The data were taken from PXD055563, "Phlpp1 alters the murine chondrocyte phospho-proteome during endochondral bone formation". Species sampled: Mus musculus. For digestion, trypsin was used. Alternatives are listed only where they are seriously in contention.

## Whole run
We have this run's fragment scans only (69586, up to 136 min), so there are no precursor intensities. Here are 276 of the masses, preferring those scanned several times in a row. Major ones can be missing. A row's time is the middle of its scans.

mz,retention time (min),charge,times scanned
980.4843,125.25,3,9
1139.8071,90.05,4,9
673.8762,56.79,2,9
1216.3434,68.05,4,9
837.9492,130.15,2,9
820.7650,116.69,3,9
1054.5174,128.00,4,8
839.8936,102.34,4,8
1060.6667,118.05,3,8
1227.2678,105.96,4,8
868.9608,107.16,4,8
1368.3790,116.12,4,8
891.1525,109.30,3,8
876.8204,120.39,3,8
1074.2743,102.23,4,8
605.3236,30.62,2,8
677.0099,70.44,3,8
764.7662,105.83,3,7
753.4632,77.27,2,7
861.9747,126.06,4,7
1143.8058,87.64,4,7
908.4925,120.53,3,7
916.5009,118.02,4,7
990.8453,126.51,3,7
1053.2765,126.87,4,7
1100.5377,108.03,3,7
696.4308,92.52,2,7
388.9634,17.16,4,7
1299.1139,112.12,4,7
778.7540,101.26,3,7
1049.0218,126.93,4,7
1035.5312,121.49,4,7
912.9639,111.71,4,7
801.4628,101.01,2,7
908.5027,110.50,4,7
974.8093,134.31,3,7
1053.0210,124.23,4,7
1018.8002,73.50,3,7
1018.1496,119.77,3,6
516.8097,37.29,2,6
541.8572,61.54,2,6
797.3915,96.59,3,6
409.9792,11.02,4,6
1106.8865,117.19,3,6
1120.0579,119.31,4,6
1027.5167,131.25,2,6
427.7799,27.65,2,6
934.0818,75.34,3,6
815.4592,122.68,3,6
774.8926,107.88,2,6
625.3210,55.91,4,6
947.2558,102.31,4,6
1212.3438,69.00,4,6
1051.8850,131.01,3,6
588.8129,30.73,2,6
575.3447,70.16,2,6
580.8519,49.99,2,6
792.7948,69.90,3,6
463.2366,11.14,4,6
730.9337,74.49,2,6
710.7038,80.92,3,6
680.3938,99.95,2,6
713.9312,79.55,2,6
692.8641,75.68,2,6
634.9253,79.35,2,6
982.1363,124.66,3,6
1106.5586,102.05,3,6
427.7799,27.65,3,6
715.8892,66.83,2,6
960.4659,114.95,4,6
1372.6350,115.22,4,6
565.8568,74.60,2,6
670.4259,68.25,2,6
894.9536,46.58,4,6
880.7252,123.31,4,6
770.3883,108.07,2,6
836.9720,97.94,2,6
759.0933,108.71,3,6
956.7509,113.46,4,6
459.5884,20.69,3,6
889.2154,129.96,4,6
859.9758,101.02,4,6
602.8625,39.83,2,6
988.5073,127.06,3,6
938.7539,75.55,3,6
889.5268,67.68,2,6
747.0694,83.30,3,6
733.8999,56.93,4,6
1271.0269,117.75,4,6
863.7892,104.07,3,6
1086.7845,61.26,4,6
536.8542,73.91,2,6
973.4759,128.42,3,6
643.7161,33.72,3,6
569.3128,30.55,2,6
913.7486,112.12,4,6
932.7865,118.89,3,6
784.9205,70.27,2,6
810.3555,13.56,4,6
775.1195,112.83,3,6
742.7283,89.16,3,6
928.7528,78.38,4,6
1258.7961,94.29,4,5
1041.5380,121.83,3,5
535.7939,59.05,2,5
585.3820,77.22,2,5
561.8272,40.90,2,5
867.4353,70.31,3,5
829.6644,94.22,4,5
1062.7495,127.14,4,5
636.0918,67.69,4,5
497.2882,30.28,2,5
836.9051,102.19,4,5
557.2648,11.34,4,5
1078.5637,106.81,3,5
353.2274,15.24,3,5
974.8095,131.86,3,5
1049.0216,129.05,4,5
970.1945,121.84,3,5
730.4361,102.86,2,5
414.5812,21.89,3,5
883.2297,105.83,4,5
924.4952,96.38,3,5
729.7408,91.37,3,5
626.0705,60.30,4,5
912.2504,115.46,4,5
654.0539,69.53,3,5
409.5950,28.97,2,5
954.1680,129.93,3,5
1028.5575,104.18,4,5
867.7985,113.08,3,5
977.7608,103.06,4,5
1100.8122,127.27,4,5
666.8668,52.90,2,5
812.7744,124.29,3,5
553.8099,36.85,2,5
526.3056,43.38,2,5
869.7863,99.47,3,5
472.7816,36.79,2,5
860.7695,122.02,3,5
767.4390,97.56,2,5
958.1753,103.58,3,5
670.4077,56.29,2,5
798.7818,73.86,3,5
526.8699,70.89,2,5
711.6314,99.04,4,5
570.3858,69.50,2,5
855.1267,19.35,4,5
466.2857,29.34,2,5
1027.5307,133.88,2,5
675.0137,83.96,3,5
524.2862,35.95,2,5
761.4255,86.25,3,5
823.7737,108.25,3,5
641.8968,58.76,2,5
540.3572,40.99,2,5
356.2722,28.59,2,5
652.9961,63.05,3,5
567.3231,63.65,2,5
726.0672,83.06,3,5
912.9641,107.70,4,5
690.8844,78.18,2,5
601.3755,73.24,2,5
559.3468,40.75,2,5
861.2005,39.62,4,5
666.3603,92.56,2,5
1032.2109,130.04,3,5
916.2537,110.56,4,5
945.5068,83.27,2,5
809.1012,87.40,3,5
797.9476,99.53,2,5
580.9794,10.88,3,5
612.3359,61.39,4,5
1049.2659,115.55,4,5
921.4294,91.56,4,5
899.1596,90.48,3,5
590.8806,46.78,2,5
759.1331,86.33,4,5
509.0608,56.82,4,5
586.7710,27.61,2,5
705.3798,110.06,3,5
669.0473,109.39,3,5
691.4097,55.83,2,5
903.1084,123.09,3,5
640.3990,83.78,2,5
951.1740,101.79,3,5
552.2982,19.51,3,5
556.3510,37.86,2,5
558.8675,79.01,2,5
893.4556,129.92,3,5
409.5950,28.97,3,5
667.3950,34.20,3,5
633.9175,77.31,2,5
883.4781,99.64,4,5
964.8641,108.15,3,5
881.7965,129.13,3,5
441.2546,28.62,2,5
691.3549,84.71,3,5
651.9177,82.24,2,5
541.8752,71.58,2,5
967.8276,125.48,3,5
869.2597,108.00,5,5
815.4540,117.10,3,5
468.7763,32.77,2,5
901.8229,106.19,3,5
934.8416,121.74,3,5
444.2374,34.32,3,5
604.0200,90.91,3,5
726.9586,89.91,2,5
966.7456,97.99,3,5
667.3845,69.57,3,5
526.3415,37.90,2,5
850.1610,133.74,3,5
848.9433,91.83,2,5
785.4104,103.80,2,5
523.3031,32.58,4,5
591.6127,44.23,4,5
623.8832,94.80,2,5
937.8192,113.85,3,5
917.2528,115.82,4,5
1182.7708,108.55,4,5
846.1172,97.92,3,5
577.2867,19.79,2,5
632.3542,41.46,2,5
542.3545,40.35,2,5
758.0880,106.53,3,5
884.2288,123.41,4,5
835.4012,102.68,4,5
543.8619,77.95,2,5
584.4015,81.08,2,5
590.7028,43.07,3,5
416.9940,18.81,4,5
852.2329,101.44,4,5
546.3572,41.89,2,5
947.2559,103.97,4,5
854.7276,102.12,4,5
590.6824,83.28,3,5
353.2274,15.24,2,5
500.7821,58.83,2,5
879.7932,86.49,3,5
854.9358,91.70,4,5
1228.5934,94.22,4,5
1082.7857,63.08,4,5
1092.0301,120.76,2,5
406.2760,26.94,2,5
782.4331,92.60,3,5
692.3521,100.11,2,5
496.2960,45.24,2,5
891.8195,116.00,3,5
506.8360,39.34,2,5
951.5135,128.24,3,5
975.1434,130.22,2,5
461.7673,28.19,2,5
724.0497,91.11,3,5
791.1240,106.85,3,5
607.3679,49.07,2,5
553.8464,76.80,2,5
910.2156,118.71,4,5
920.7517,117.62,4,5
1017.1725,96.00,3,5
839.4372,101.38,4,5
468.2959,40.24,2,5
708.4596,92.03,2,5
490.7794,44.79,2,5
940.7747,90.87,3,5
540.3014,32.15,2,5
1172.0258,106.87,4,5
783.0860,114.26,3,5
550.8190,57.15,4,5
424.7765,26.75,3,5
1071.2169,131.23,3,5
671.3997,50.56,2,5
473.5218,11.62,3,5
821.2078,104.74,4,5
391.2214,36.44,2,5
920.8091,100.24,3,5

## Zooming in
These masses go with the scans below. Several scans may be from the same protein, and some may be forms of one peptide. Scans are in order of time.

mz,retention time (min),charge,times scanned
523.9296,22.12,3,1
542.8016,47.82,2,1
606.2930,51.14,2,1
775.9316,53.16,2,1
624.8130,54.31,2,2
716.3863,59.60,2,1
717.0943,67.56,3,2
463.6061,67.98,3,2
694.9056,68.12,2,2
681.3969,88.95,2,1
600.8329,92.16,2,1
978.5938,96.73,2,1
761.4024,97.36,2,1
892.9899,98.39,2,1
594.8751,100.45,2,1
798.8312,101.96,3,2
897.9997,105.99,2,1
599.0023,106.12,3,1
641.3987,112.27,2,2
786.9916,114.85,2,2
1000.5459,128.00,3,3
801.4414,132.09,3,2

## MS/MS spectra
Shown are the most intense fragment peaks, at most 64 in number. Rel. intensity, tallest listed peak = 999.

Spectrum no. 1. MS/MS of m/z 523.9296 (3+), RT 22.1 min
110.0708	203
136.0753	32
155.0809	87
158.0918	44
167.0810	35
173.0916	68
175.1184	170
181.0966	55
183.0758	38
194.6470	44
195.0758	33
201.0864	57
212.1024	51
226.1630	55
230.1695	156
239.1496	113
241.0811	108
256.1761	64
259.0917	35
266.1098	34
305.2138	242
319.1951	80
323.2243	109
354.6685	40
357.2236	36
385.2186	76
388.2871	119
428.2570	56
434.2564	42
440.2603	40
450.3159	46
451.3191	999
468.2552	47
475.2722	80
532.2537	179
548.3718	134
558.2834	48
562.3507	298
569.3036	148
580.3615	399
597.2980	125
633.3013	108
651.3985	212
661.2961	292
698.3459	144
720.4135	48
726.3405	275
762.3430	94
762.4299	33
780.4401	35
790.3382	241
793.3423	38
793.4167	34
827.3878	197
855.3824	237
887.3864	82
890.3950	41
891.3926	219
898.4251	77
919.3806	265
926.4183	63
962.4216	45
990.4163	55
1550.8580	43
Identified fragments: 451.3191 = y1 | 580.3615 = y2 | 562.3507 = y2-H2O | 661.2961 = b5 | 726.3405 = b6-CH4SO | 919.3806 = b7 | 305.2138 = cleaved tag | 790.3382 = b6 | 855.3824 = b7-CH4SO | 651.3985 = y3 | 532.2537 = b4 | 597.2980 = b5-CH4SO | 239.1496 = b2-NH3 | 241.0811 = int(EE-H2O) | 633.3013 = a5 | 762.3430 = a6 | 385.2186 = b3 | 173.0916 = int(EA-CO) | 256.1761 = b2 | 926.4183 = b8-CH4SO | 201.0864 = int(EA) | 990.4163 = b8 | 226.1630 = y1^2 | 468.2552 = b4-CH4SO | 962.4216 = a8 | 183.0758 = int(EA-H2O) | 357.2236 = a3 | 780.4401 = y4 | 259.0917 = int(EE) | 762.4299 = y4-H2O
First choice: VREM[+15.9949]EEEAEK[+304.2071] (99%)
Source protein: Polyadenylate-binding protein 2 (Pabpn1, Q8CCS6)

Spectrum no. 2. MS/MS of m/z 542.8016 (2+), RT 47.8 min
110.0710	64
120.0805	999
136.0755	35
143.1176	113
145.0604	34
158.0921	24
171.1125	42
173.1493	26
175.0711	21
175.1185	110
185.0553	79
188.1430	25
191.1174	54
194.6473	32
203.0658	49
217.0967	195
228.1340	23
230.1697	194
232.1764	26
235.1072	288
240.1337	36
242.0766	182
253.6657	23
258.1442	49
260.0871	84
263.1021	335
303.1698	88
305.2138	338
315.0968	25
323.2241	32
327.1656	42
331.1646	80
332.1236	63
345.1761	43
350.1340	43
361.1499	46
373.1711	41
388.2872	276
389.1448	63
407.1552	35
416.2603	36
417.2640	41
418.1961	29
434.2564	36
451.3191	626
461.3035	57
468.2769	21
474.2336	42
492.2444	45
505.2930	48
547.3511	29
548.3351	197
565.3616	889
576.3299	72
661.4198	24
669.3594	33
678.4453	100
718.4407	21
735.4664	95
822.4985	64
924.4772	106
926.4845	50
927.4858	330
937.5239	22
Identified fragments: 120.0805 = imm F | 565.3616 = y2 | 451.3191 = y1 | 305.2138 = cleaved tag | 263.1021 = b2 | 235.1072 = a2 | 548.3351 = y2-NH3 | 242.0766 = int(DSG-H2O) | 143.1176 = int(GL-CO) | 678.4453 = y3 | 735.4664 = y4 | 260.0871 = int(DSG) | 185.0553 = int(DS-H2O) | 822.4985 = y5 | 389.1448 = b4-H2O | 332.1236 = b3-H2O | 203.0658 = int(DS) | 258.1442 = int(SGL) | 350.1340 = b3 | 171.1125 = int(GL) | 373.1711 = int(DSGL) | 240.1337 = int(SGL-H2O) | 407.1552 = b4 | 145.0604 = int(SG) | 547.3511 = y2-H2O | 661.4198 = y3-NH3 | 228.1340 = int(LN) | 937.5239 = y6 | 175.0711 = int(DS-CO) | 718.4407 = y4-NH3
First choice: FDSGLNK[+304.2071] (99%)
Source protein: Sodium/potassium-transporting ATPase subunit beta-3 (Atp1b3, P97370)

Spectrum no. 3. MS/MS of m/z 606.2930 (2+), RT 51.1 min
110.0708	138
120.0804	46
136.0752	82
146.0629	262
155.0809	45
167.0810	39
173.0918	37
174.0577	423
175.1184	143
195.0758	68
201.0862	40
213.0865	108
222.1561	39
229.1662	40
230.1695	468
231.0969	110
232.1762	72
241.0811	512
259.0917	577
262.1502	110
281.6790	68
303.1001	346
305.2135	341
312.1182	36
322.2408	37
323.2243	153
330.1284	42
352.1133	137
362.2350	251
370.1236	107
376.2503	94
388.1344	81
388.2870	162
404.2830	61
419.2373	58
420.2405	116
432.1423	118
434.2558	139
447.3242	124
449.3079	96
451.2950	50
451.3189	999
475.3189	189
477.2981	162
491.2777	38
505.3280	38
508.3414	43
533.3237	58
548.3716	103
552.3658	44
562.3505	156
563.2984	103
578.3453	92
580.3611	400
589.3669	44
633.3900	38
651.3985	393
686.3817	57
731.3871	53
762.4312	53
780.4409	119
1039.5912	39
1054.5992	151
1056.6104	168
Relative to scan 1, this peptide measures about 358.20 Da lighter. Recurring here: that scan's y1, y2, y3 and y4. Moved by the same mass: that scan's b4 to 174.0577 (b1 here), b5 to 303.1001 (b2 here), b6 to 432.1423 (b3 here).
Identified fragments: 451.3189 = y1 | 174.0577 = b1 | 580.3611 = y2 | 651.3985 = y3 | 303.1001 = b2 | 305.2135 = cleaved tag | 146.0629 = a1 | 562.3505 = y2-H2O | 780.4409 = y4 | 432.1423 = b3 | 370.1236 = int(EEE-H2O) | 388.1344 = int(EEE) | 762.4312 = y4-H2O | 330.1284 = int(EEA) | 633.3900 = y3-H2O | 312.1182 = int(EEA-H2O)
First choice: [+42.0106]-MEEEAEK[+304.2071] (99%)
Source protein: Polyadenylate-binding protein 2 (Pabpn1, Q8CCS6)

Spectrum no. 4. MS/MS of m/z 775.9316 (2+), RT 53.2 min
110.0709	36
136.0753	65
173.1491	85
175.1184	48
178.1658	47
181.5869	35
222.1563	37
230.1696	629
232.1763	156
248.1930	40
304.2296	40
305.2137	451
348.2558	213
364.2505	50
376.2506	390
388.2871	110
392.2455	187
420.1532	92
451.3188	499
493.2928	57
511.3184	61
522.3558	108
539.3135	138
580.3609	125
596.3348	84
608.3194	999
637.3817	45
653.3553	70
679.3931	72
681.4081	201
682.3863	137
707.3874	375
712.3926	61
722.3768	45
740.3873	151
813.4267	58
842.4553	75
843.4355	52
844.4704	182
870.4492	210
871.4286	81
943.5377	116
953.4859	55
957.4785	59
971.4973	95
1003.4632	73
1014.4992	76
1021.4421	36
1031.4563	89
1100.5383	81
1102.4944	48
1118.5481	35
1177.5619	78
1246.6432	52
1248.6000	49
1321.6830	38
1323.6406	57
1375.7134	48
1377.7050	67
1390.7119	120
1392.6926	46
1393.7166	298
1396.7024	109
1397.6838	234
Identified fragments: 608.3194 = b3 | 451.3188 = y1 | 305.2137 = cleaved tag | 707.3874 = b4 | 870.4492 = b5 | 681.4081 = y3 | 392.2455 = b1 | 844.4704 = y4 | 580.3609 = y2 | 943.5377 = y5 | 971.4973 = b6 | 1100.5383 = b7 | 842.4553 = a5 | 679.3931 = a4 | 136.0753 = imm Y | 493.2928 = b2 | 953.4859 = b6-H2O | 364.2505 = a1
First choice: [+304.2071]-STDVYTEK[+304.2071] (99%)
Source protein: Syndecan-2 (Sdc2, P43407)
Likely interfering peptide: [+304.2071]-AYGGSMC[+57.0215]AK[+304.2071] [z=2] - 522.3558 = y2 | 539.3135 = b2 | 596.3348 = b3 | 653.3553 = b4 | 682.3863 = y3 | 740.3873 = b5 | 813.4267 = y4 | 871.4286 = b6 | 957.4785 = y6 | 1014.4992 = y7 | 1031.4563 = b7 | 1102.4944 = b8 | 1177.5619 = y8

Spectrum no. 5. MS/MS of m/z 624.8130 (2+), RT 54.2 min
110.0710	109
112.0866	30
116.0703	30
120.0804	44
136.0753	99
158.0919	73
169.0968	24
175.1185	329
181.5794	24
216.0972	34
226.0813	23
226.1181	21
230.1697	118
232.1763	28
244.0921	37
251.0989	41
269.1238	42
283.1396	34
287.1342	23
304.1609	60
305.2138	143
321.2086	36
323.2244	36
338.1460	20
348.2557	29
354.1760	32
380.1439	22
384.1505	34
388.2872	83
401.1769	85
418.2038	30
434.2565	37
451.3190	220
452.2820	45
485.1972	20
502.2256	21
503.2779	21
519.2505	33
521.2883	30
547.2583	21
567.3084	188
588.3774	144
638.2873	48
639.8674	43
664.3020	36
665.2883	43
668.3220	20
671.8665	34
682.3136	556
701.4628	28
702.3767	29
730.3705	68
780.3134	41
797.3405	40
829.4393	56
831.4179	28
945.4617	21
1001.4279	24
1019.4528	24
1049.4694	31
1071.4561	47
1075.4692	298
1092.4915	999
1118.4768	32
Identified fragments: 682.3136 = y5 | 175.1185 = y1 | 567.3084 = b2 | 305.2138 = cleaved tag | 136.0753 = imm Y | 401.1769 = y3-NH3 | 158.0919 = y1-NH3 | 730.3705 = b3 | 304.1609 = y2 | 452.2820 = b1 | 120.0804 = imm F | 665.2883 = y5-NH3 | 780.3134 = y6-NH3 | 797.3405 = y6 | 664.3020 = y5-H2O | 519.2505 = y4 | 418.2038 = y3 | 112.0866 = imm R-NH3 | 702.3767 = a3 | 831.4179 = b4 | 287.1342 = y2-NH3 | 380.1439 = int(DYT) | 945.4617 = b5 | 502.2256 = y4-NH3
First choice: [+304.2071]-FDYTNER (99%)
Source protein: DNA-directed RNA polymerase II subunit RPB1 (Polr2a, P08775)

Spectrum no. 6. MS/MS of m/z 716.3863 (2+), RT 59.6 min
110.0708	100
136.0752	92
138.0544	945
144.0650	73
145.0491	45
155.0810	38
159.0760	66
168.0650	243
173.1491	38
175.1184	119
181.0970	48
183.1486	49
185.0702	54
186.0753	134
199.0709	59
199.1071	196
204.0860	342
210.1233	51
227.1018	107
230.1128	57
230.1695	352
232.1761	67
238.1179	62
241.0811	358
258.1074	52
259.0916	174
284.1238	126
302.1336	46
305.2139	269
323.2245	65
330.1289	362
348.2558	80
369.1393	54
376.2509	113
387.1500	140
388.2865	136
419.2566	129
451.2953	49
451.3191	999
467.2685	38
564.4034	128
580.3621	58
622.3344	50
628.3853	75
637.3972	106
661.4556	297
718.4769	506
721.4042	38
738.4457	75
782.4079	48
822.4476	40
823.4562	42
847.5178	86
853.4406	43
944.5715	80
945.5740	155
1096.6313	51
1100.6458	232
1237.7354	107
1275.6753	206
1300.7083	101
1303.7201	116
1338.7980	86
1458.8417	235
Identified fragments: 451.3191 = y1 | 718.4769 = y4 | 330.1289 = b3 | 241.0811 = b2-H2O | 661.4556 = y3 | 305.2139 = cleaved tag | 259.0916 = b2 | 387.1500 = b4 | 564.4034 = y2 | 284.1238 = int(PEG) | 847.5178 = y5 | 944.5715 = y6 | 230.1128 = int(AGT) | 369.1393 = b4-H2O | 258.1074 = int(EAG) | 302.1336 = a3
First choice: [+42.0106]-SEAGTPEGPIK[+304.2071] (99%)
Source protein: Musculoskeletal embryonic nuclear protein 1 (Mustn1, Q99JI1)

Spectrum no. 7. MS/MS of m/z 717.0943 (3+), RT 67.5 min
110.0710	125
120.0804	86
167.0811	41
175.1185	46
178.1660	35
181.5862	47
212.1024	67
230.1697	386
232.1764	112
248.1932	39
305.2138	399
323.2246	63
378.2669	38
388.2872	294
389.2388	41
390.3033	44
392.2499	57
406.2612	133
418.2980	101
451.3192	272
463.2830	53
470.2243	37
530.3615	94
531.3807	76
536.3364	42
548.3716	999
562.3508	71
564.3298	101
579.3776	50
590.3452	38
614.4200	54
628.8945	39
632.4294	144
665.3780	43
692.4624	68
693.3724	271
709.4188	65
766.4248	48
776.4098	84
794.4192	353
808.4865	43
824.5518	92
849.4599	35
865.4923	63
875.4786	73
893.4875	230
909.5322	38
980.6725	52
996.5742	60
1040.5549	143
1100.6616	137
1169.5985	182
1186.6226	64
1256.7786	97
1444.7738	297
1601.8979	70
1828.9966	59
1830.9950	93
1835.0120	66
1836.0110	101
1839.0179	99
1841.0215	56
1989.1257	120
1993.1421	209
Identified fragments: 548.3716 = y2 | 305.2138 = cleaved tag | 794.4192 = b5 | 451.3192 = y1 | 693.3724 = b4 | 893.4875 = b6 | 1169.5985 = b8 | 1040.5549 = b7 | 406.2612 = b1 | 564.3298 = b3 | 1256.7786 = y5 | 530.3615 = y2-H2O | 120.0804 = imm F | 776.4098 = b5-H2O | 875.4786 = b6-H2O | 562.3508 = int(EK[+304.2071]) | 1601.8979 = b9 | 709.4188 = int(FEK[+304.2071]) | 865.4923 = a6 | 463.2830 = b2 | 980.6725 = y3 | 766.4248 = a5 | 808.4865 = int(VFEK[+304.2071]) | 665.3780 = a4 | 536.3364 = a3 | 628.8945 = y5^2 | 378.2669 = a1
First choice: [+304.2071]-TGTETVFEK[+304.2071]PK[+304.2071] (99%)
Source protein: Musculoskeletal embryonic nuclear protein 1 (Mustn1, Q99JI1)

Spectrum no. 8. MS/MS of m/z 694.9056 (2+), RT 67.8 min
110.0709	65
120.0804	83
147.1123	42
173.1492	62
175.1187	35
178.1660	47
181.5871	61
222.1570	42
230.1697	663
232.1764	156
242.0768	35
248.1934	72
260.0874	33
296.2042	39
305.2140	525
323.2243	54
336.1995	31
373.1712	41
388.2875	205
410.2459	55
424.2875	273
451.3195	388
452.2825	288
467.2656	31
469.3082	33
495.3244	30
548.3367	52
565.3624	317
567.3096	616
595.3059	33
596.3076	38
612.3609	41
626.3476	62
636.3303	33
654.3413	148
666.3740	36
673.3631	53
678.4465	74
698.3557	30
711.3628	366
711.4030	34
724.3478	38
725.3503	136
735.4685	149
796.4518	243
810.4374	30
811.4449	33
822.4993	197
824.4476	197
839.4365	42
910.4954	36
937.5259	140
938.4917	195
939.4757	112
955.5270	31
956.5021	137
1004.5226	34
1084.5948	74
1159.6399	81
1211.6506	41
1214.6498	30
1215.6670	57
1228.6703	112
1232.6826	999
Compared with scan 2, this peptide measures about 304.21 Da heavier. Shared peaks include that scan's y1, y2, y3, y4, y5 and y6. Shifted by that mass: that scan's b2 to 567.3096, b3 to 654.3413, b4 to 711.3628.
Identified fragments: 567.3096 = b2 | 305.2140 = cleaved tag | 451.3195 = y1 | 711.3628 = b4 | 565.3624 = y2 | 452.2825 = b1 | 424.2875 = a1 | 796.4518 = a5 | 824.4476 = b5 | 822.4993 = y5 | 938.4917 = b6 | 735.4685 = y4 | 654.3413 = b3 | 937.5259 = y6 | 120.0804 = imm F | 678.4465 = y3 | 626.3476 = a3 | 548.3367 = y2-NH3 | 373.1712 = int(DSGL) | 910.4954 = a6 | 242.0768 = int(DSG-H2O) | 260.0874 = int(DSG) | 636.3303 = b3-H2O
First choice: [+304.2071]-FDSGLNK[+304.2071] (99%)
Source protein: Sodium/potassium-transporting ATPase subunit beta-3 (Atp1b3, P97370)

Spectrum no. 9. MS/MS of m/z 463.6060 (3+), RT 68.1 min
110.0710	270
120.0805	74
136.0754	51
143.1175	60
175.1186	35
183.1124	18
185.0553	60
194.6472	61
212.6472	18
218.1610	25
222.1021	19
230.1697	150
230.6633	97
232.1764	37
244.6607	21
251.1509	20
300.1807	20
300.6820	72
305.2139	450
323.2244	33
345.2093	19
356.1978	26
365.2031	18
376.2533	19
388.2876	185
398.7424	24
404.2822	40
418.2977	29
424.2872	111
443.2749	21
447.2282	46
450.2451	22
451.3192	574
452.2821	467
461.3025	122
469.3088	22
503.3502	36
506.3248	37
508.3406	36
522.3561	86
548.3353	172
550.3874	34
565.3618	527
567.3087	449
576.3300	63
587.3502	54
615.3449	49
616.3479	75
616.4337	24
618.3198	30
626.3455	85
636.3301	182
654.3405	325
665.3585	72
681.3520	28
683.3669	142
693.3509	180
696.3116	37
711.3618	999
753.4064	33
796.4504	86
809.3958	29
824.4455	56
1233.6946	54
The same neutral mass as scan 8, at another charge and at about the same time. The peaks in common include that scan's b1, b2, b3, b4, b5, y1 and y2.
Identified fragments: 711.3618 = b4 | 451.3192 = y1 | 565.3618 = y2 | 452.2821 = b1 | 305.2139 = cleaved tag | 567.3087 = b2 | 654.3405 = b3 | 636.3301 = b3-H2O | 693.3509 = b4-H2O | 548.3353 = y2-NH3 | 683.3669 = a4 | 424.2872 = a1 | 796.4504 = a5 | 626.3455 = a3 | 120.0805 = imm F | 824.4455 = b5
First choice: [+304.2071]-FDSGLNK[+304.2071] (99%)
Source protein: Sodium/potassium-transporting ATPase subunit beta-3 (Atp1b3, P97370)

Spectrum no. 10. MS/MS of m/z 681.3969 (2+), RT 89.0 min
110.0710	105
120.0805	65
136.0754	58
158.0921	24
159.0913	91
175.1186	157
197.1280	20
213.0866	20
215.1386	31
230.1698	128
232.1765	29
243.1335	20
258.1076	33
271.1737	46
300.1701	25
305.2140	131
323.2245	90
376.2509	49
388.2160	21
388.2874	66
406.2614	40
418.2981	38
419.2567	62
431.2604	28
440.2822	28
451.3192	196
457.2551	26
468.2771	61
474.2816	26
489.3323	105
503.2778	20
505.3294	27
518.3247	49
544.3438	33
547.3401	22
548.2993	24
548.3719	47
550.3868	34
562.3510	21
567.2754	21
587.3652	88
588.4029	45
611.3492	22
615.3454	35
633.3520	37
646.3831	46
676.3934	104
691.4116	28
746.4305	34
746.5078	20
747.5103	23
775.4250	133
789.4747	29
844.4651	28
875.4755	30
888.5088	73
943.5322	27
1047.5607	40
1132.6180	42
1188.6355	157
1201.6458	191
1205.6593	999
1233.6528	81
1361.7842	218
Identified fragments: 1361.7842 = p | 175.1186 = y1 | 775.4250 = b4 | 305.2140 = cleaved tag | 159.0913 = imm W | 587.3652 = y4 | 888.5088 = b5 | 419.2567 = b1 | 518.3247 = b2 | 271.1737 = y2-NH3 | 646.3831 = b3 | 844.4651 = y6 | 943.5322 = y7 | 474.2816 = y3 | 457.2551 = y3-NH3 | 158.0921 = y1-NH3
First choice: [+304.2071]-NVQELWLR (99%)
Source protein: Enoyl-CoA delta isomerase 1, mitochondrial (Eci1, P42125)

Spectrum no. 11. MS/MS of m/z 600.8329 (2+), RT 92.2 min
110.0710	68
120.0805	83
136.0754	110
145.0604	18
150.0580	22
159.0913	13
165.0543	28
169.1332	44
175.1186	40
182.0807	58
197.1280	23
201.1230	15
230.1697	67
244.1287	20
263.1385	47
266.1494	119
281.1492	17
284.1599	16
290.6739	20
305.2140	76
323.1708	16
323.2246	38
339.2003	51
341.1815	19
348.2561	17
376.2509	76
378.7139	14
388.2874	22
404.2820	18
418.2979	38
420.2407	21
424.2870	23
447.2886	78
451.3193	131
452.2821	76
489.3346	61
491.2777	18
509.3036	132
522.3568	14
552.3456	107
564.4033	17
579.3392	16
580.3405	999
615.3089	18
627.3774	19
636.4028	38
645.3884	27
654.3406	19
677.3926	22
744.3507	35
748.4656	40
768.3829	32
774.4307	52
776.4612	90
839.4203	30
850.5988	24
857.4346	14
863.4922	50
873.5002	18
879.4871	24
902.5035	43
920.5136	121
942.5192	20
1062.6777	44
Identified fragments: 580.3405 = b3 | 509.3036 = b2 | 920.5136 = b7 | 266.1494 = int(PVS-H2O) | 136.0754 = imm Y | 552.3456 = a3 | 776.4612 = b5 | 120.0805 = imm F | 452.2821 = b1 | 305.2140 = cleaved tag | 182.0807 = y1 | 863.4922 = b6 | 263.1385 = y2-H2O | 169.1332 = int(PV-CO) | 902.5035 = b7-H2O | 748.4656 = a5 | 197.1280 = int(PV) | 424.2870 = a1 | 677.3926 = b4 | 244.1287 = int(VSG) | 341.1815 = int(PVSG) | 145.0604 = int(SG) | 281.1492 = y2 | 284.1599 = int(PVS)
First choice: [+304.2071]-FGAPVSGVY (99%)
Source protein: Complement C1q tumor necrosis factor-related protein 3 (C1qtnf3, Q9ES30)

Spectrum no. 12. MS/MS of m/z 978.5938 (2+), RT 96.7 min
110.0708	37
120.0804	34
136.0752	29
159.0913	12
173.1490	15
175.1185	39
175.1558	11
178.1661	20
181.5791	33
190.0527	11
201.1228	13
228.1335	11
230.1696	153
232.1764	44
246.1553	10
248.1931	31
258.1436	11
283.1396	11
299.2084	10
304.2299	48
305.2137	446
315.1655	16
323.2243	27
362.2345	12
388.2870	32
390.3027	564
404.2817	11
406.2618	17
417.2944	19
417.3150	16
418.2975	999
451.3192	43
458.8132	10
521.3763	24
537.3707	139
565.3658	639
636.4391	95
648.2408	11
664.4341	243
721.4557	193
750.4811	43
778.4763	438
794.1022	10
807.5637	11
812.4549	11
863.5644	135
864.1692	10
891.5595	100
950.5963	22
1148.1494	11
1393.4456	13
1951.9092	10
Identified fragments: no assignments
First choice: unknown

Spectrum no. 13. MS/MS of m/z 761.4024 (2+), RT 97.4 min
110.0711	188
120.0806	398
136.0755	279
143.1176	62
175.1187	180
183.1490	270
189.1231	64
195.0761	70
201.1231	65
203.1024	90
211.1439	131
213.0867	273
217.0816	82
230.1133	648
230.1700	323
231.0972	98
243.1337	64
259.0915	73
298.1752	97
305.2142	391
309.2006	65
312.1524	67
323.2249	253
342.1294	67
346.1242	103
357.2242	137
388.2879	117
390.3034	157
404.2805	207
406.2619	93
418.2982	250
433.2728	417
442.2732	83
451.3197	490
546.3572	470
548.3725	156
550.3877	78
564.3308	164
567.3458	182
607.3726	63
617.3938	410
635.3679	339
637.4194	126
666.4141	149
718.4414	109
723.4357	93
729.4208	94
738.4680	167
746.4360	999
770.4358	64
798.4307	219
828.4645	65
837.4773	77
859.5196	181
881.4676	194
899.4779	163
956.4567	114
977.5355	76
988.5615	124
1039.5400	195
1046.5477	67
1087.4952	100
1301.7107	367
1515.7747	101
Identified fragments: 746.4360 = b4 | 546.3572 = b2 | 433.2728 = b1 | 617.3938 = b3 | 305.2142 = cleaved tag | 859.5196 = b5 | 988.5615 = b6 | 718.4414 = a4 | 346.1242 = int(TED) | 189.1231 = y2
First choice: [+304.2071]-QLAELETEDGL (99%)
Source protein: Myotubularin-related protein 9 (Mtmr9, Q9Z2D0)

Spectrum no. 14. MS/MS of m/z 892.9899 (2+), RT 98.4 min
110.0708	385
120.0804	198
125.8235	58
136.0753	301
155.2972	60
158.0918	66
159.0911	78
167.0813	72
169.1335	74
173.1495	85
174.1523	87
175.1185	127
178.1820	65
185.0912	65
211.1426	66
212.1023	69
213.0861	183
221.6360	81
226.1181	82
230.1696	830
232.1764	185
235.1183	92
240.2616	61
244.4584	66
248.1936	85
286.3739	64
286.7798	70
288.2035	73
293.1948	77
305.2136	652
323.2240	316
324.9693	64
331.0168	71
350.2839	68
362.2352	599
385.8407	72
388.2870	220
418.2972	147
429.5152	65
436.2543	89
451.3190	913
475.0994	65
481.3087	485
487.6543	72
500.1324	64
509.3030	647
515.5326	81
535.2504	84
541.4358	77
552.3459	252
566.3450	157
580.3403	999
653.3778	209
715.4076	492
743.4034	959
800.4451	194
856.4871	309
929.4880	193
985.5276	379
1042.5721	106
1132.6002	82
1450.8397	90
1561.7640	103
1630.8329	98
Identified fragments: 580.3403 = b3 | 743.4034 = b4 | 451.3190 = y1 | 305.2136 = cleaved tag | 509.3030 = b2 | 362.2352 = b1 | 715.4076 = a4 | 481.3087 = a2 | 985.5276 = b6 | 856.4871 = b5 | 136.0753 = imm Y | 552.3459 = a3 | 653.3778 = y3 | 120.0804 = imm F | 800.4451 = y4 | 929.4880 = y5 | 566.3450 = y2 | 1042.5721 = y6 | 1132.6002 = b7
First choice: [+304.2071]-GFAYIEFSDK[+304.2071] (99%)
Source protein: Polyadenylate-binding protein 2 (Pabpn1, Q8CCS6)

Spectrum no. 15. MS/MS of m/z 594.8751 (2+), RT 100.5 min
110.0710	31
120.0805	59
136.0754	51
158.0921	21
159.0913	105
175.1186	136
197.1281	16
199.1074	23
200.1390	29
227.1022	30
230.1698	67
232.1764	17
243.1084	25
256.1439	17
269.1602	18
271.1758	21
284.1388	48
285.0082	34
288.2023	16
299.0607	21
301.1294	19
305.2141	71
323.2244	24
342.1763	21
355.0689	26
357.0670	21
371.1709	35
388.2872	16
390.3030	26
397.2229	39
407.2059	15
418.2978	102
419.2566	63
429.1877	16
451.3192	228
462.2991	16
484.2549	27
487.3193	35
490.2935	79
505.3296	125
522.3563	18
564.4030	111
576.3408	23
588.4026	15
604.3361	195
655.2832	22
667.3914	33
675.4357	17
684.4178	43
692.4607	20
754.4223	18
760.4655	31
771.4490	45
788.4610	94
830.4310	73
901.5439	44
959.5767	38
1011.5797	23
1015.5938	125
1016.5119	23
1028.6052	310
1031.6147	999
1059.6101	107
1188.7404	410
Identified fragments: 1188.7404 = p | 175.1186 = y1 | 505.3296 = b2 | 159.0913 = imm W | 418.2978 = b1 | 788.4610 = b4 | 305.2141 = cleaved tag | 771.4490 = y6 | 901.5439 = b5 | 684.4178 = y5 | 487.3193 = b2-H2O | 667.3914 = y5-NH3 | 760.4655 = a4 | 390.3030 = a1 | 271.1758 = y2-NH3 | 158.0921 = y1-NH3 | 754.4223 = y6-NH3 | 288.2023 = y2
First choice: [+304.2071]-ISPWLLR (95%)
Source protein: DNA-directed RNA polymerase II subunit RPB1 (Polr2a, P08775)

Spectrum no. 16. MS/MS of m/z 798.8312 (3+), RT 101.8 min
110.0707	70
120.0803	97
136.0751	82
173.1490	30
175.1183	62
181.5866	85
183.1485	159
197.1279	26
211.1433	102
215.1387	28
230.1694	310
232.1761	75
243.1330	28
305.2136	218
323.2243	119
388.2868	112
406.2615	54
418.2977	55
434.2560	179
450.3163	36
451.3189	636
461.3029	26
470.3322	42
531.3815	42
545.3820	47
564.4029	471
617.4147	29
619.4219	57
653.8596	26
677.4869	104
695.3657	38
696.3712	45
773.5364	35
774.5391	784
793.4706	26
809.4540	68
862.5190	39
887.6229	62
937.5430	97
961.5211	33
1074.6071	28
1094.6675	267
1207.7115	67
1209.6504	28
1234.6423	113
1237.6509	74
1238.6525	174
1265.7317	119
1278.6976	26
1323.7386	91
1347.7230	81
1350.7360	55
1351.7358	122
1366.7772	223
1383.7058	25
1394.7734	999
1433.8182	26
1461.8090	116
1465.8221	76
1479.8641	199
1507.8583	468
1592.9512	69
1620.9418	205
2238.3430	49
Identified fragments: 1394.7734 = b7 | 774.5391 = y4 | 451.3189 = y1 | 564.4029 = y2 | 1507.8583 = b8 | 1094.6675 = b4 | 1366.7772 = a7 | 305.2136 = cleaved tag | 1620.9418 = b9 | 1479.8641 = a8 | 434.2560 = b1 | 183.1485 = int(LP-CO) | 1265.7317 = b6 | 677.4869 = y3 | 211.1433 = int(LP) | 1592.9512 = a9 | 887.6229 = y5 | 406.2615 = a1 | 215.1387 = int(EL-CO) | 243.1330 = int(EL)
First choice: [+304.2071]-ELK[+304.2071]DNGELLPILK[+304.2071] (99%)
Source protein: Glutaredoxin-3 (Glrx3, Q9CQM9)

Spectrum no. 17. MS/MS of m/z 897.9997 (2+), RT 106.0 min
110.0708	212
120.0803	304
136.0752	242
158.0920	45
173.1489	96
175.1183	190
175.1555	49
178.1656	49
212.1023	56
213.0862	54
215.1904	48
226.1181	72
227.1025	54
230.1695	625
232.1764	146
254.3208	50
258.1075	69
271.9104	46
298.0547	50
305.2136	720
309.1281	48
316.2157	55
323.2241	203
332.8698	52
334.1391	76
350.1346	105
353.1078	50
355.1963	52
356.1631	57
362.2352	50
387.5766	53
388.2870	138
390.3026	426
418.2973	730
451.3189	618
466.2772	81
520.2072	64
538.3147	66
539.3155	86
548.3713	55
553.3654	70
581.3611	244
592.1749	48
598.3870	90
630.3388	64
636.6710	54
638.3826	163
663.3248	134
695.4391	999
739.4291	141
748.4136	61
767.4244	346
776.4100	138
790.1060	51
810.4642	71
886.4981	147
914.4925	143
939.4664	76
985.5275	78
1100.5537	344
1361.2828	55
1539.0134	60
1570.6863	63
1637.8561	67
Identified fragments: 695.4391 = y3 | 418.2973 = b1 | 305.2136 = cleaved tag | 451.3189 = y1 | 390.3026 = a1 | 767.4244 = b4 | 1100.5537 = b7 | 120.0803 = imm F | 581.3611 = b2 | 136.0752 = imm Y | 638.3826 = b3 | 886.4981 = a5 | 914.4925 = b5 | 739.4291 = a4 | 350.1346 = int(YGE) | 598.3870 = y2 | 985.5275 = b6 | 334.1391 = int(GEF) | 810.4642 = y4 | 553.3654 = a2 | 213.0862 = int(DP)
First choice: [+304.2071]-LYGEFADPFK[+304.2071] (99%)
Source protein: Nuclear pore complex protein Nup155 (Nup155, Q99P88)

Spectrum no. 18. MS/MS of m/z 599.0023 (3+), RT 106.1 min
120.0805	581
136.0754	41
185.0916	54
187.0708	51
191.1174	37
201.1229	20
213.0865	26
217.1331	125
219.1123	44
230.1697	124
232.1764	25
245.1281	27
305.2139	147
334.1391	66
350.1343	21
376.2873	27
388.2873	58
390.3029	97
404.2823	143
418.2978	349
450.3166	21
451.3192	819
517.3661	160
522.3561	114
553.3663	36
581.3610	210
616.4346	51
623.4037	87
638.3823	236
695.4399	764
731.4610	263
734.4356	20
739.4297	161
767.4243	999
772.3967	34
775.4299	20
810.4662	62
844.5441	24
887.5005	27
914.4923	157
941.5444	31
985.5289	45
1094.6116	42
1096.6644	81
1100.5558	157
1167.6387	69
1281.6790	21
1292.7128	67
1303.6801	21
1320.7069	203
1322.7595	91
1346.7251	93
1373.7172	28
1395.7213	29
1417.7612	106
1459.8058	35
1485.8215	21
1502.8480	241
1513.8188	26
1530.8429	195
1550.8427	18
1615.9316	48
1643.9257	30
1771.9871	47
The same neutral mass as scan 17, in a different charge state and at about the same time. Shared peaks include scan 17's b3, b4, b5, b6, b7, y1, y3 and y4.
Identified fragments: 767.4243 = b4 | 451.3192 = y1 | 695.4399 = y3 | 120.0805 = imm F | 418.2978 = b1 | 638.3823 = b3 | 581.3610 = b2 | 739.4297 = a4 | 914.4923 = b5 | 1100.5558 = b7 | 305.2139 = cleaved tag | 217.1331 = int(PF-CO) | 390.3029 = a1 | 334.1391 = int(GEF) | 810.4662 = y4 | 185.0916 = int(DP-CO) | 187.0708 = int(GE) | 985.5289 = b6 | 219.1123 = int(FA) | 136.0754 = imm Y | 191.1174 = int(FA-CO) | 553.3663 = a2 | 245.1281 = int(PF) | 213.0865 = int(DP) | 350.1343 = int(YGE)
First choice: [+304.2071]-LYGEFADPFK[+304.2071] (99%)
Source protein: Nuclear pore complex protein Nup155 (Nup155, Q99P88)

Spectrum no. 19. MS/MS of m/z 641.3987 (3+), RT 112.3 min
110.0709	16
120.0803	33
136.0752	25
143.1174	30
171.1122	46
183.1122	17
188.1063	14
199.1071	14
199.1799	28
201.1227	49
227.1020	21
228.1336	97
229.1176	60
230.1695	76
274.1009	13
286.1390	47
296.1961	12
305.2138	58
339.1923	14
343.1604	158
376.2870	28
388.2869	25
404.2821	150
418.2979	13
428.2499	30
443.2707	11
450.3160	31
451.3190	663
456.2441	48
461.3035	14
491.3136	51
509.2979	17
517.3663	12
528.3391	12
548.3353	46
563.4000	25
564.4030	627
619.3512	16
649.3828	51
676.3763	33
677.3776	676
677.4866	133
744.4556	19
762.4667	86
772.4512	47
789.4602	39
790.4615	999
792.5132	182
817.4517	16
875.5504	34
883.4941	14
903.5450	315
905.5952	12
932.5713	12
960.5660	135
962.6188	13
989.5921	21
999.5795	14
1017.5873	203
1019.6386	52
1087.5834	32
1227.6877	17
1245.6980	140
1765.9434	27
Identified fragments: 790.4615 = b5 | 677.3776 = b4 | 451.3190 = y1 | 564.4030 = y2 | 903.5450 = b6 | 1017.5873 = b8 | 792.5132 = y4 | 343.1604 = int(GGLD) | 404.2821 = b1 | 1245.6980 = b10 | 960.5660 = b7 | 677.4866 = y3 | 228.1336 = int(IGG) | 762.4667 = a5 | 229.1176 = int(LD) | 305.2138 = cleaved tag | 1019.6386 = y7 | 649.3828 = a4 | 491.3136 = b2 | 201.1227 = int(LD-CO) | 286.1390 = int(GLD) | 772.4512 = b5-H2O | 548.3353 = b3 | 171.1122 = int(IG) | 875.5504 = a6 | 143.1174 = int(IG-CO) | 376.2870 = a1 | 989.5921 = a8 | 1227.6877 = b10-H2O | 999.5795 = b8-H2O | 274.1009 = int(SGE) | 962.6188 = y6 | 932.5713 = a7 | 905.5952 = y5
First choice: [+304.2071]-VSGELIGGLDIIK[+304.2071] (99%)
Source protein: Glutaredoxin-3 (Glrx3, Q9CQM9)

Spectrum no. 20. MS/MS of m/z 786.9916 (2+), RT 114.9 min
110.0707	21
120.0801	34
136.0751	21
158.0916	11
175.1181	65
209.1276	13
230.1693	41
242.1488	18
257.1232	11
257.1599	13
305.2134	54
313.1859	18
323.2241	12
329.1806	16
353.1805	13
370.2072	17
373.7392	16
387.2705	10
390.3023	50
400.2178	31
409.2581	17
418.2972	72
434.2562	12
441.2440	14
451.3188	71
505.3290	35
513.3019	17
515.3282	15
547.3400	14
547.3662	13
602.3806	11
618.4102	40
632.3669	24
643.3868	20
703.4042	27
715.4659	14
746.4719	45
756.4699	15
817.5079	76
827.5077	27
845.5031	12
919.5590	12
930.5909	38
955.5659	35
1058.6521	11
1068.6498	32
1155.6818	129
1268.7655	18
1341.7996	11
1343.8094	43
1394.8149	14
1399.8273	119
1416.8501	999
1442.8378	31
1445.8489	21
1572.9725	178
Identified fragments: 1572.9725 = p | 1155.6818 = y10 | 817.5079 = b5 | 418.2972 = b1 | 175.1181 = y1 | 305.2134 = cleaved tag | 390.3023 = a1 | 746.4719 = b4 | 618.4102 = b3 | 930.5909 = b6 | 505.3290 = b2 | 955.5659 = y8 | 1068.6498 = y9 | 400.2178 = int(SLQA) | 827.5077 = y7 | 643.3868 = y5 | 313.1859 = int(LQA) | 370.2072 = int(IQQ) | 329.1806 = int(SLQ) | 515.3282 = y4 | 756.4699 = y6 | 441.2440 = int(QAIQ) | 257.1599 = y2-NH3 | 158.0916 = y1-NH3 | 1058.6521 = b7 | 387.2705 = y3
First choice: [+304.2071]-ISLQAIQQLVR (99%)
Source protein: Nuclear pore complex protein Nup155 (Nup155, Q99P88)

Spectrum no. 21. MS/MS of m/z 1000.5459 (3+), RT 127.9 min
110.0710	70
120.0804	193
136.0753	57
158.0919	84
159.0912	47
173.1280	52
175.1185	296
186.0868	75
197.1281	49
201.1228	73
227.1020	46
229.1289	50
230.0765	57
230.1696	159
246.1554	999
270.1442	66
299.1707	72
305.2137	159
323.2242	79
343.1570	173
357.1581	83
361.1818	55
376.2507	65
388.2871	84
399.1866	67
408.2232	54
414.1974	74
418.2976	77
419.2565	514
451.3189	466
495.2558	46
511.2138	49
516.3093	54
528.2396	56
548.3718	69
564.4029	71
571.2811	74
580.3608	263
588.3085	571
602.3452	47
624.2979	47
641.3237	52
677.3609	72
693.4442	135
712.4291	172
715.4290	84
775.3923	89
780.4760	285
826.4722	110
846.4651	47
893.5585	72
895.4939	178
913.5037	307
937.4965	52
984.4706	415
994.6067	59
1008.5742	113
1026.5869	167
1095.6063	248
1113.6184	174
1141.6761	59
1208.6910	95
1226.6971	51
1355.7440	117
Identified fragments: 419.2565 = b1 | 451.3189 = y1 | 913.5037 = b6 | 780.4760 = y4 | 580.3608 = y2 | 1095.6063 = b8-H2O | 120.0804 = imm F | 895.4939 = b6-H2O | 1113.6184 = b8 | 712.4291 = b4 | 1026.5869 = b7 | 305.2137 = cleaved tag | 693.4442 = y3 | 1355.7440 = b10 | 1008.5742 = b7-H2O | 826.4722 = b5 | 1208.6910 = b9-H2O | 201.1228 = int(SL) | 893.5585 = y5 | 1141.6761 = y7 | 994.6067 = y6 | 516.3093 = b2 | 408.2232 = int(PPVN) | 173.1280 = int(SL-CO) | 1226.6971 = b9 | 197.1281 = int(PV) | 495.2558 = int(PPVNS)
First choice: [+304.2071]-NPPVNSLSLEC[+57.0215]LTEFTISLEK[+304.2071] (99%)
Source protein: Enoyl-CoA delta isomerase 1, mitochondrial (Eci1, P42125)

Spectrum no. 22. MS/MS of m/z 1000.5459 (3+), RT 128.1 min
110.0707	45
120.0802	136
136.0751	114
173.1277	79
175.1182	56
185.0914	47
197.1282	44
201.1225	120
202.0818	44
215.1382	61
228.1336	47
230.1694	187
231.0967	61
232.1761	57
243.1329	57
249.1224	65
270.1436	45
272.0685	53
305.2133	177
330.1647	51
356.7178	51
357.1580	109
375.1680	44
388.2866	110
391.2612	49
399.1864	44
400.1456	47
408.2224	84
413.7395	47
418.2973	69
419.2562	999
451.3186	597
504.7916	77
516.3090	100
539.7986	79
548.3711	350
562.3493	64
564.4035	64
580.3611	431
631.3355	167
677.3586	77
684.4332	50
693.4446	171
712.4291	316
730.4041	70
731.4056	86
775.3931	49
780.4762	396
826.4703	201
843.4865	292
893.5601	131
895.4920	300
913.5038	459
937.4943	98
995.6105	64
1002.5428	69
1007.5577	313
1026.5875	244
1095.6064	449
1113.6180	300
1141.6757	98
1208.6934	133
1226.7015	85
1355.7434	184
Same precursor as scan 21 and at about the same time. Recurring here: scan 21's b9, b10, y1, y2, y3, y4, y5 and y7.
Identified fragments: 419.2562 = b1 | 451.3186 = y1 | 913.5038 = b6 | 1095.6064 = b8-H2O | 580.3611 = y2 | 780.4762 = y4 | 712.4291 = b4 | 895.4920 = b6-H2O | 1113.6180 = b8 | 1026.5875 = b7 | 826.4703 = b5 | 1355.7434 = b10 | 305.2133 = cleaved tag | 693.4446 = y3 | 120.0802 = imm F | 1208.6934 = b9-H2O | 893.5601 = y5 | 201.1225 = int(SL) | 357.1580 = int(C[+57.0215]LT-H2O) | 516.3090 = b2 | 1141.6757 = y7 | 1226.7015 = b9 | 408.2224 = int(PPVN) | 173.1277 = int(SL-CO) | 249.1224 = int(FT) | 562.3493 = y2-H2O | 215.1382 = int(LT) | 231.0967 = int(TE) | 243.1329 = int(LE) | 330.1647 = int(SLE) | 684.4332 = a4 | 391.2612 = a1 | 197.1282 = int(PV) | 375.1680 = int(C[+57.0215]LT) | 202.0818 = int(NS)
First choice: [+304.2071]-NPPVNSLSLEC[+57.0215]LTEFTISLEK[+304.2071] (99%)
Source protein: Enoyl-CoA delta isomerase 1, mitochondrial (Eci1, P42125)

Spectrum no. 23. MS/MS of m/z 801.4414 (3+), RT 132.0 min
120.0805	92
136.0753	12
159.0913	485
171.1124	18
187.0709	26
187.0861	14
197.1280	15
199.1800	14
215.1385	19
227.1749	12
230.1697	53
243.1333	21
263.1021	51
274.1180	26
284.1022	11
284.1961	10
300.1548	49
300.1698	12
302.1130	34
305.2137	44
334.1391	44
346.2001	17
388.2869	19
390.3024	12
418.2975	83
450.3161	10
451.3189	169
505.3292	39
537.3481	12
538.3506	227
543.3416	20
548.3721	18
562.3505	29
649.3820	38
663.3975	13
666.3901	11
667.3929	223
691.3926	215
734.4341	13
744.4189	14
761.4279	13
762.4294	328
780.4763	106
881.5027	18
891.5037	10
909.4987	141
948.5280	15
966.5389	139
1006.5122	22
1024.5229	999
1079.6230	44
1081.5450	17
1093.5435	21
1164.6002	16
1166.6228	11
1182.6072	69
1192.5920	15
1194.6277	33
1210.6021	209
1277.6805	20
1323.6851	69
Identified fragments: 1024.5229 = b7 | 159.0913 = imm W | 762.4294 = b5 | 538.3506 = y2 | 667.3929 = y3 | 691.3926 = b4 | 1210.6021 = b8 | 451.3189 = y1 | 909.4987 = b6 | 966.5389 = y6 | 780.4763 = y4 | 120.0805 = imm F | 418.2975 = b1 | 1182.6072 = a8 | 1323.6851 = b9 | 263.1021 = int(FD) | 300.1548 = int(LGE) | 1079.6230 = y7 | 334.1391 = int(AFD) | 305.2137 = cleaved tag | 505.3292 = b2 | 649.3820 = y3-H2O | 302.1130 = int(DW) | 562.3505 = b3 | 187.0709 = int(GE) | 274.1180 = int(DW-CO) | 1006.5122 = b7-H2O | 243.1333 = int(EI) | 215.1385 = int(EI-CO) | 881.5027 = a6 | 171.1124 = int(LG) | 1192.5920 = b8-H2O | 948.5280 = y6-H2O | 744.4189 = b5-H2O | 199.1800 = int(LL-CO) | 734.4341 = a5 | 663.3975 = a4 | 227.1749 = int(LL) | 390.3024 = a1 | 300.1698 = int(WL) | 284.1961 = int(LLG)
First choice: [+304.2071]-LSGEAFDWLLGEIESK[+304.2071] (99%)
Source protein: DNA-directed RNA polymerase II subunit RPB1 (Polr2a, P08775)

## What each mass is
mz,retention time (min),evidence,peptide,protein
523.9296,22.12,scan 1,VREM[+15.9949]EEEAEK[+304.2071],Pabpn1
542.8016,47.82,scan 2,FDSGLNK[+304.2071],Atp1b3
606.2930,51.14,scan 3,[+42.0106]-MEEEAEK[+304.2071],Pabpn1
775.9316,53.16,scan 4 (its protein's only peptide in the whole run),[+304.2071]-STDVYTEK[+304.2071],Sdc2 (rests on one peptide)
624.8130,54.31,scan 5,[+304.2071]-FDYTNER,Polr2a
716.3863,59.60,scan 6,[+42.0106]-SEAGTPEGPIK[+304.2071],Mustn1
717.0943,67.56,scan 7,[+304.2071]-TGTETVFEK[+304.2071]PK[+304.2071],Mustn1
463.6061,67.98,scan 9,[+304.2071]-FDSGLNK[+304.2071],Atp1b3
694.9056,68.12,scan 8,[+304.2071]-FDSGLNK[+304.2071],Atp1b3
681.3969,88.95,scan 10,[+304.2071]-NVQELWLR,Eci1
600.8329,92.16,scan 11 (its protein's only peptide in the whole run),[+304.2071]-FGAPVSGVY,C1qtnf3 (rests on one peptide)
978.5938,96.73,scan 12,unknown,-
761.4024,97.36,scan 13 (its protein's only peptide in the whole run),[+304.2071]-QLAELETEDGL,Mtmr9 (rests on one peptide)
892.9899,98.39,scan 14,[+304.2071]-GFAYIEFSDK[+304.2071],Pabpn1
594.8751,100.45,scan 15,[+304.2071]-ISPWLLR,Polr2a
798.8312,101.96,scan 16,[+304.2071]-ELK[+304.2071]DNGELLPILK[+304.2071],Glrx3
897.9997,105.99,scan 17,[+304.2071]-LYGEFADPFK[+304.2071],Nup155
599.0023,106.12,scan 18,[+304.2071]-LYGEFADPFK[+304.2071],Nup155
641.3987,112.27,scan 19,[+304.2071]-VSGELIGGLDIIK[+304.2071],Glrx3
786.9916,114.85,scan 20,[+304.2071]-ISLQAIQQLVR,Nup155
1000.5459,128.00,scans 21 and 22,[+304.2071]-NPPVNSLSLEC[+57.0215]LTEFTISLEK[+304.2071],Eci1
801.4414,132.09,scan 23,[+304.2071]-LSGEAFDWLLGEIESK[+304.2071],Polr2a

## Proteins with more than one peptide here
- Scans 1, 3 and 14: 3 peptides of Polyadenylate-binding protein 2 (Pabpn1, Q8CCS6). These scans cover residues 122-131 and 210-219 of its 302 residues.
- Scans 5, 15 and 23: 3 peptides of DNA-directed RNA polymerase II subunit RPB1 (Polr2a, P08775). These scans cover residues 922-928, 1060-1075 and 1207-1213 of its 1970 residues.
- Scans 6 and 7: 2 peptides of Musculoskeletal embryonic nuclear protein 1 (Mustn1, Q99JI1). These scans cover residues 2-12 and 63-73 of its 82 residues.
- Scans 10, 21 and 22: 2 peptides of Enoyl-CoA delta isomerase 1, mitochondrial (Eci1, P42125). These scans cover residues 51-71 and 114-121 of its 289 residues.
- Scans 16 and 19: 2 peptides of Glutaredoxin-3 (Glrx3, Q9CQM9). These scans cover residues 207-219 and 322-334 of its 337 residues.
- Scans 17, 18 and 20: 2 peptides of Nuclear pore complex protein Nup155 (Nup155, Q99P88). These scans cover residues 776-786 and 1188-1197 of its 1391 residues.